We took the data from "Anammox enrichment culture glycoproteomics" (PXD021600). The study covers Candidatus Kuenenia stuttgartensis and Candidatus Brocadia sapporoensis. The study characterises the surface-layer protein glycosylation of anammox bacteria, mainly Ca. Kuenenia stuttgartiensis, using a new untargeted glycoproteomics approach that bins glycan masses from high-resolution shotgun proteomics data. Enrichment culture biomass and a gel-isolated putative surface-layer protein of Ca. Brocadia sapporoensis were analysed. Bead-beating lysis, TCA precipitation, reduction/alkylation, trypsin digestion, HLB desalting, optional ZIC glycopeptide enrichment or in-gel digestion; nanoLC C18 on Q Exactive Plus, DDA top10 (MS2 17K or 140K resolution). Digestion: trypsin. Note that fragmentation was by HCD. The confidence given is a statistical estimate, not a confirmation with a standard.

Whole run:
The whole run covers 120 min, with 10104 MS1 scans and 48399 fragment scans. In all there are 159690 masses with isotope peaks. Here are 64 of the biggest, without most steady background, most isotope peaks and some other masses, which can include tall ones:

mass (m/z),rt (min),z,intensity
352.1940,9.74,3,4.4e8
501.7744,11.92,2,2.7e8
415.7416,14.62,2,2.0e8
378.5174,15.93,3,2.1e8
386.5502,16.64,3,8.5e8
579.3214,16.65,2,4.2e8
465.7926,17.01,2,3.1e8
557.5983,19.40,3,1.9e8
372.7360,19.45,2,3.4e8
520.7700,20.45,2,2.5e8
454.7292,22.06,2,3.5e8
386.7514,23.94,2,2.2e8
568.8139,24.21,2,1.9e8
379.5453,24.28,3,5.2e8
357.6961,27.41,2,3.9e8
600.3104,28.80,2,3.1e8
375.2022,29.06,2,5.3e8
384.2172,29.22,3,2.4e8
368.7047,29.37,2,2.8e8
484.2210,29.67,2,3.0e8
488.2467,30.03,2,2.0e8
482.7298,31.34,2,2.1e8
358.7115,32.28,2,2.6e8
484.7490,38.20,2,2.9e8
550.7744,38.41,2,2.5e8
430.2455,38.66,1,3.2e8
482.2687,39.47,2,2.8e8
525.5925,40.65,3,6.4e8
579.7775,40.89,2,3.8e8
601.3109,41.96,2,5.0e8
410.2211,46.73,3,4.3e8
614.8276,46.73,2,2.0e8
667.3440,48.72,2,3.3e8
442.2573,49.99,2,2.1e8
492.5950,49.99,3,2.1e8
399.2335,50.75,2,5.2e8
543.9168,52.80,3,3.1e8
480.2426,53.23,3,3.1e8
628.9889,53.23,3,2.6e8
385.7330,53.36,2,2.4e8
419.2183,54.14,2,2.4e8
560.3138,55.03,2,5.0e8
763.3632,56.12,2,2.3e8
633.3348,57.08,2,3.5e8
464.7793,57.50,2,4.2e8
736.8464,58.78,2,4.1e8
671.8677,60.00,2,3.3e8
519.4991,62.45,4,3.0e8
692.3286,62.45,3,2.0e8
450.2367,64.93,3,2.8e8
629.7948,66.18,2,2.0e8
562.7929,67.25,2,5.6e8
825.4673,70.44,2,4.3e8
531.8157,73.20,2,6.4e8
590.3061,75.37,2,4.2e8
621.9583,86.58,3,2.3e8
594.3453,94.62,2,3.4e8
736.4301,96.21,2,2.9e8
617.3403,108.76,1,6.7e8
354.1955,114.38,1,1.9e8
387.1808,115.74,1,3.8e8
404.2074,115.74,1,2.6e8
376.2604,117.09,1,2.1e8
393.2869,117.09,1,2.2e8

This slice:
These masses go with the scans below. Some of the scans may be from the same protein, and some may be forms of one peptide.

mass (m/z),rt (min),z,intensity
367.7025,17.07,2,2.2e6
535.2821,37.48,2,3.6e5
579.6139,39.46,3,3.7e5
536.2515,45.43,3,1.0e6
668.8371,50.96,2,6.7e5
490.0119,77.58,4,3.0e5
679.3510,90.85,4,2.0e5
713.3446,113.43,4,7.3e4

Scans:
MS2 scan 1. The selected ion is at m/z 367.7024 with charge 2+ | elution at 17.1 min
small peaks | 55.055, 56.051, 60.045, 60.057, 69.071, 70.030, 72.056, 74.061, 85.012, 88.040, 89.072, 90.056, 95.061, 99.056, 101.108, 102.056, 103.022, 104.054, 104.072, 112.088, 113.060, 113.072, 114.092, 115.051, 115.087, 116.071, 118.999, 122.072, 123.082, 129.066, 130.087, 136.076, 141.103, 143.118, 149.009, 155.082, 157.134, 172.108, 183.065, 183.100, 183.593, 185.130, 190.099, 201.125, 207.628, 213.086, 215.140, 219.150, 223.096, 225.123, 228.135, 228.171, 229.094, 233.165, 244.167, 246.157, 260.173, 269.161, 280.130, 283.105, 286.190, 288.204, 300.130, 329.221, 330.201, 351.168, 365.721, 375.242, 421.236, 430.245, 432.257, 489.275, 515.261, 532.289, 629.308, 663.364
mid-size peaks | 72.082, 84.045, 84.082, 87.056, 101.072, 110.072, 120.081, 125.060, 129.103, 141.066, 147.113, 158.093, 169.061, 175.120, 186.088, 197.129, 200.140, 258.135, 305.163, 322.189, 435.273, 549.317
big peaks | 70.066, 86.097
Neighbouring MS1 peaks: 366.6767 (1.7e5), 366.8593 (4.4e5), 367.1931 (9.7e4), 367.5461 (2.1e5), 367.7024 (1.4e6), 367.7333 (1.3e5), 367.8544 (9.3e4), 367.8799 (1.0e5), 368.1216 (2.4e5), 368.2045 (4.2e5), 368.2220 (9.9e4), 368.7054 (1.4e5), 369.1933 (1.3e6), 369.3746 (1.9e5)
Fragment matches: 175.120 (y1), 246.157 (y2), 549.317 (y5), 186.088 (b2), 532.289 (y5-NH3), 169.061 (b2-NH3), 101.072 (a1), 158.093 (a2), 72.082 (Imm-V), 84.045 (Imm-Q-NH3), 112.088 (Imm-R-NH3), 120.081 (Imm-F)
Likeliest peptide: QGVGFAR [0.65]

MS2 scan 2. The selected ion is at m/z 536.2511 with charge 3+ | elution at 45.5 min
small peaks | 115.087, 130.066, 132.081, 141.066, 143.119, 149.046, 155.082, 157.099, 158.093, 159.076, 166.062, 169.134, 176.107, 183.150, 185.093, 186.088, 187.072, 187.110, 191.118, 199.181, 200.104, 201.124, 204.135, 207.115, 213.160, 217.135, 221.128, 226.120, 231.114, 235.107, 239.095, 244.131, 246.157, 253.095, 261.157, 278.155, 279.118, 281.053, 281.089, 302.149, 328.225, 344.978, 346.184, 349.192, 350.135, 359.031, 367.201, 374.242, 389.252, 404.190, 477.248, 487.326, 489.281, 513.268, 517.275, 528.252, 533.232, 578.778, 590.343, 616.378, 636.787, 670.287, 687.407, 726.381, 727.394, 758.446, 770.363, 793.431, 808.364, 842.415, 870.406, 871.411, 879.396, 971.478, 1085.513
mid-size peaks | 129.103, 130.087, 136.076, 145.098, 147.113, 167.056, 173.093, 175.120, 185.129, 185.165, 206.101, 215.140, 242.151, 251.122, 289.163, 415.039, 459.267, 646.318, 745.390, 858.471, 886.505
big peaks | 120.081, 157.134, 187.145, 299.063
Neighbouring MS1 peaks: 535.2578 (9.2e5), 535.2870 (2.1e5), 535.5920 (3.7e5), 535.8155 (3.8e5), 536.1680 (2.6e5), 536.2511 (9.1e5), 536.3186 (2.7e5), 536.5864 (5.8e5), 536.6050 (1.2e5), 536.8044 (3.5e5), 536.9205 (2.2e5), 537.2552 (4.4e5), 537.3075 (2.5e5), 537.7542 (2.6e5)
Fragment matches: 147.113 (y1), 278.155 (y2), 349.192 (y3), 477.248 (y4), 590.343 (y5), 727.394 (y6), 842.415 (y7), 971.478 (y8), 1085.513 (y9), 578.778 (y10++), 279.118 (b2), 129.103 (y1-H2O), 130.087 (y1-NH3), 251.122 (a2), 120.081 (Imm-F)
Likeliest peptide: MFTAANEDHLQAMK [0.99]

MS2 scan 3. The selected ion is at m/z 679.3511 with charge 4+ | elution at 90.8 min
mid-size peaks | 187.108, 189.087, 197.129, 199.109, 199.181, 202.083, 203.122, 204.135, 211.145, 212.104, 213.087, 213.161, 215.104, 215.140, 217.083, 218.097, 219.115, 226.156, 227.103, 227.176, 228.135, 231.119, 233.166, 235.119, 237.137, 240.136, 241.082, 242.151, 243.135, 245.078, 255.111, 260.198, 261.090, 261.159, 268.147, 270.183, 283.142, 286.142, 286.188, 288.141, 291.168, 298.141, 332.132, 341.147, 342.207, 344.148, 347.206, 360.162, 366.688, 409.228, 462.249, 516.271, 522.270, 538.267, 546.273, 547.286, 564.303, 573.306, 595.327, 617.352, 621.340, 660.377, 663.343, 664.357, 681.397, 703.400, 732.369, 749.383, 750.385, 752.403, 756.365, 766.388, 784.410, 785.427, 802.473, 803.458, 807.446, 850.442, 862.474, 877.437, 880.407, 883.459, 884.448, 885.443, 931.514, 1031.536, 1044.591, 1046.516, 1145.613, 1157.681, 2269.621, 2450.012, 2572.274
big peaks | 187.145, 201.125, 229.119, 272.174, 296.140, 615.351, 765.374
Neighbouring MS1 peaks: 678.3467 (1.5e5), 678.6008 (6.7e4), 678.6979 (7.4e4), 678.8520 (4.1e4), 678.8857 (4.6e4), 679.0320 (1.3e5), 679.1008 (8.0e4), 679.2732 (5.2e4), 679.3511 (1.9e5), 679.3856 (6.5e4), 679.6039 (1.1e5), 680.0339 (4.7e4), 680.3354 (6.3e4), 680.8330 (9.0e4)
Fragment matches: 204.135 (y2), 291.168 (y3), 615.351 (y6), 752.403 (y7), 883.459 (y8), 1046.516 (y9), 663.343 (y18+++), 229.119 (b2), 342.207 (b3), 187.108 (y2-NH3), 201.125 (a2)
Likeliest peptide: LDIPSTVHVAFGTDTIYMHPNISGK isolated at M+1 [0.90]

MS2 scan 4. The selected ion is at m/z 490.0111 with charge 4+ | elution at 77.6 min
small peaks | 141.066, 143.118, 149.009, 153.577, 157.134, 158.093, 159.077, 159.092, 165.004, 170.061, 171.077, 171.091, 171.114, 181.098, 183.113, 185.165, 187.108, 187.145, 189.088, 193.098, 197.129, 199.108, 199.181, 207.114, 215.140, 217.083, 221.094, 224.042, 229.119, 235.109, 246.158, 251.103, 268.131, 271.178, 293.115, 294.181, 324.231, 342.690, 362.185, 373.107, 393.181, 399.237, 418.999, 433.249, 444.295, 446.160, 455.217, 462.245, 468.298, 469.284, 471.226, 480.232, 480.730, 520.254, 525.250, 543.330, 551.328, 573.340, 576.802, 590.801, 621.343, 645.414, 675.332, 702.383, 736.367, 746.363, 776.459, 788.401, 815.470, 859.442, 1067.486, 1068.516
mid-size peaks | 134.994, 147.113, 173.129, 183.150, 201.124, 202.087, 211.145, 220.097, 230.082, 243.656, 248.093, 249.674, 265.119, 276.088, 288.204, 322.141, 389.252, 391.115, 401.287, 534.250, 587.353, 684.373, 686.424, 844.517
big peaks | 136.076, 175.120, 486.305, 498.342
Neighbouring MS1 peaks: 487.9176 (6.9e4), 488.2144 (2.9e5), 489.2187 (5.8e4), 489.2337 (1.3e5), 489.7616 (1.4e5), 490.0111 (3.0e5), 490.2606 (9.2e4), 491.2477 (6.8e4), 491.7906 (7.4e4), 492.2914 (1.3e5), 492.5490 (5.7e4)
Fragment matches: 175.120 (y1), 288.204 (y2), 401.287 (y3), 498.342 (y4), 249.674 (y4++), 645.414 (y5), 776.459 (y6), 159.077 (b2), 322.141 (b3), 393.181 (b4), 1067.486 (b10), 534.250 (b10++), 590.801 (b11++), 158.093 (y1-NH3), 271.178 (y2-NH3), 141.066 (b2-H2O), 525.250 (b10-H2O++), 324.231 (int. PLL), 136.076 (Imm-Y)
Likeliest peptide: TGYALTGHHEIMFPLLR isolated at M+1 [0.99]

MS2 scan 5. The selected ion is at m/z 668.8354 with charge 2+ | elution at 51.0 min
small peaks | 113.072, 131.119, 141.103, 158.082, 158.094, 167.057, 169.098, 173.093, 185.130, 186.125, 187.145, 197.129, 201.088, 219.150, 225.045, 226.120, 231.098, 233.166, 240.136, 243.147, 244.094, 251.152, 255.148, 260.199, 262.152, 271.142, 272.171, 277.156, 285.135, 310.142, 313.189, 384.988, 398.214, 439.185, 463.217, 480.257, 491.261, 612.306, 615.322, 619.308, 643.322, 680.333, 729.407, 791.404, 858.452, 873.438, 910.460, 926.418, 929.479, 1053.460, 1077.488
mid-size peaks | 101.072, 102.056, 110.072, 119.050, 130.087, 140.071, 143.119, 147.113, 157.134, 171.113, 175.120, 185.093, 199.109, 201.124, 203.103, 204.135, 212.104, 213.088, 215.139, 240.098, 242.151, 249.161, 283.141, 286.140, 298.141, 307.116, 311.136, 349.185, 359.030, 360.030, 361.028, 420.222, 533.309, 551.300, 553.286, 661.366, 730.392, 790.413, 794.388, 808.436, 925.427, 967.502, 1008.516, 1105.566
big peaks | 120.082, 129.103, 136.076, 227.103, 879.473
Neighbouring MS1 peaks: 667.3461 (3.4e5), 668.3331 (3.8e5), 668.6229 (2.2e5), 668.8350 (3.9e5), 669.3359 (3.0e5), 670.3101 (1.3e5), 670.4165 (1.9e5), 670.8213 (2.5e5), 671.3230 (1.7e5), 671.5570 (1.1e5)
Fragment matches: 175.120 (y1), 262.152 (y2), 349.185 (y3), 420.222 (y4), 533.309 (y5), 661.366 (y6), 808.436 (y7), 879.473 (y8), 1008.516 (y9), 1105.566 (y10), 553.286 (y10++), 231.098 (b2), 158.094 (y1-NH3), 791.404 (y7-NH3), 213.088 (b2-H2O), 310.142 (b3-H2O), 439.185 (b4-H2O), 102.056 (a1), 203.103 (a2), 298.141 (int. PEA), 313.189 (int. QIA), 101.072 (Imm-Q), 120.082 (Imm-F)
Likeliest peptide: ETPEAFQIASSR isolated at M+1 [0.99]

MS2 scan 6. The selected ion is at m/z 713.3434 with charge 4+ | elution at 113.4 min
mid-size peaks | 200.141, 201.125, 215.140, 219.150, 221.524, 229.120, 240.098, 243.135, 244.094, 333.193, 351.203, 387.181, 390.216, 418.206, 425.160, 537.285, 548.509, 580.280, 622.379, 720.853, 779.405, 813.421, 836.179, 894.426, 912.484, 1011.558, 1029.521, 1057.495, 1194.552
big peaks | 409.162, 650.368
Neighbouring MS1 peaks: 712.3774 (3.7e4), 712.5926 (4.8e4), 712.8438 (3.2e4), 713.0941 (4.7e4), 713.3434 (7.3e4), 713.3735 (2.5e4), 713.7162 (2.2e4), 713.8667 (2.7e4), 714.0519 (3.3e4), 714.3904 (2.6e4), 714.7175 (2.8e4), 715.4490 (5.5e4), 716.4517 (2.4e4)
Fragment matches: none made
Likeliest peptide: unknown

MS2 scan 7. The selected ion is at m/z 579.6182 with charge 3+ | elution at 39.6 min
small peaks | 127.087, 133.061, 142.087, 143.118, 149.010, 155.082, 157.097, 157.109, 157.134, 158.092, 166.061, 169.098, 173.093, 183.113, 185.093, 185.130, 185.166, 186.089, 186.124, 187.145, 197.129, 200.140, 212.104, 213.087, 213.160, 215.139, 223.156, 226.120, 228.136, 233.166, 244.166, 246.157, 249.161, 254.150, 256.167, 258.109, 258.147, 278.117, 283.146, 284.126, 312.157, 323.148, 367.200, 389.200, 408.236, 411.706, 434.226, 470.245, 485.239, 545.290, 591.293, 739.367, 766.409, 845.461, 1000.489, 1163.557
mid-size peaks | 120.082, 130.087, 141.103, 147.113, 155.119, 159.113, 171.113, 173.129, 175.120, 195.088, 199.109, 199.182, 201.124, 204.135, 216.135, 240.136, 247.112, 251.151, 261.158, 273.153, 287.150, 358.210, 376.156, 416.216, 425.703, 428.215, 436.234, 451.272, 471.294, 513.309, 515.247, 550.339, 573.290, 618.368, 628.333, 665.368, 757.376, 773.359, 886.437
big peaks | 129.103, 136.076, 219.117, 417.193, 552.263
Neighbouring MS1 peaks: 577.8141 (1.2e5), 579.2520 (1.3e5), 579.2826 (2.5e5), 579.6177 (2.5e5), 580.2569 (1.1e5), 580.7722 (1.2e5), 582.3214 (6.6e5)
Fragment matches: 175.120 (y1), 773.359 (y6), 886.437 (y7), 1000.489 (y8), 1163.557 (y9), 195.088 (b2), 323.148 (b3), 436.234 (b4), 573.290 (b5), 287.150 (b5++), 425.703 (b7++), 157.109 (y1-H2O), 158.092 (y1-NH3), 417.193 (b7-NH3++), 408.236 (a4), 136.076 (Imm-Y)
Likeliest peptide: HGQIHYNLGNTYYR isolated at M+1 [0.99]

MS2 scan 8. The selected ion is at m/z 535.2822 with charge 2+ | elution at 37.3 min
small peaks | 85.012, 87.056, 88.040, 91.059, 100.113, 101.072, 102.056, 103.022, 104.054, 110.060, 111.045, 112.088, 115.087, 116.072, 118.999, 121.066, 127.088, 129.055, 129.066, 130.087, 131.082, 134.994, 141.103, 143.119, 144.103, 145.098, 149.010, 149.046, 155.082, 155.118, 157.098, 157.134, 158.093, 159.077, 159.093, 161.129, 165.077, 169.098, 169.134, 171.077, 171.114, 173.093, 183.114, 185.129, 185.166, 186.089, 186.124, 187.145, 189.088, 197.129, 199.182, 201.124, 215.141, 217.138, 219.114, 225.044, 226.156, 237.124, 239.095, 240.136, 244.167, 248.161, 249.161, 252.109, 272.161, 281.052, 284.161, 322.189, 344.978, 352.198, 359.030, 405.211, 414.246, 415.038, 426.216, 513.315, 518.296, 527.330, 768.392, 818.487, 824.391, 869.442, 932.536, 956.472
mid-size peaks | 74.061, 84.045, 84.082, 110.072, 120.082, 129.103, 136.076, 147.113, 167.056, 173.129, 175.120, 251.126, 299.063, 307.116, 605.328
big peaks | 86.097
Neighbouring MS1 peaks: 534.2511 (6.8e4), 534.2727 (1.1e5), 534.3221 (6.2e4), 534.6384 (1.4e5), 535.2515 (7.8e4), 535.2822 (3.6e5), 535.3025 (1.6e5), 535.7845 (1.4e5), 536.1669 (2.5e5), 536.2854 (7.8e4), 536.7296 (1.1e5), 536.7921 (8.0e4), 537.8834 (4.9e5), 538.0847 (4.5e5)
Fragment matches: 175.120 (y1), 405.211 (y3), 518.296 (y4), 605.328 (y5), 768.392 (y6), 869.442 (y7), 956.472 (y8), 201.124 (b2), 158.093 (y1-NH3), 426.216 (y7-H2O++), 183.114 (b2-H2O), 284.161 (b3-H2O), 173.129 (a2), 74.061 (Imm-T), 84.045 (Imm-E-H2O), 86.097 (Imm-L/I), 102.056 (Imm-E), 112.088 (Imm-R-NH3), 136.076 (Imm-Y)
Likeliest peptide: ISTYSITER [0.99]

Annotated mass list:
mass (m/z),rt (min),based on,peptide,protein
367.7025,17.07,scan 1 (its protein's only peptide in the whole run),QGVGFAR (uncertain),"Glycosyltransferase 2-like domain-containing protein (A0A1V6M021), if the peptide is right (rests on one peptide)"
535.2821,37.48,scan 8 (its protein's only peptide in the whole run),ISTYSITER,Deoxyhypusine synthase (Q1Q435) (rests on one peptide)
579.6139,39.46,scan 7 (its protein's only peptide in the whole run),HGQIHYNLGNTYYR isolated at M+1,Putative membrane protein (Q1Q2F9) (rests on one peptide)
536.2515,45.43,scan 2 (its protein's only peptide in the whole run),MFTAANEDHLQAMK,Putative membrane protein (Q1Q2F9) (rests on one peptide)
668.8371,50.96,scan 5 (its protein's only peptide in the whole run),ETPEAFQIASSR isolated at M+1,Deoxyhypusine synthase (Q1Q435) (rests on one peptide)
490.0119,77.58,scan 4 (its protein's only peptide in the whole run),TGYALTGHHEIMFPLLR isolated at M+1,Deoxyhypusine synthase (Q1Q435) (rests on one peptide)
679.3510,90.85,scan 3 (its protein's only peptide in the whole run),LDIPSTVHVAFGTDTIYMHPNISGK isolated at M+1,Deoxyhypusine synthase (Q1Q435) (rests on one peptide)
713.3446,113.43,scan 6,unknown,-

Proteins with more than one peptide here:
- Scans 2 and 7: 2 peptides of Putative membrane protein (KsCSTR_19070, Q1Q2F9, Kuenenia stuttgartiensis). These scans cover residues 34-47 and 78-91 of its 289 residues.
- Scans 3, 4, 5 and 8: 4 peptides of Deoxyhypusine synthase (KsCSTR_25140, Q1Q435, Kuenenia stuttgartiensis). These scans cover residues 20-28, 146-157, 192-216 and 295-311 of its 323 residues.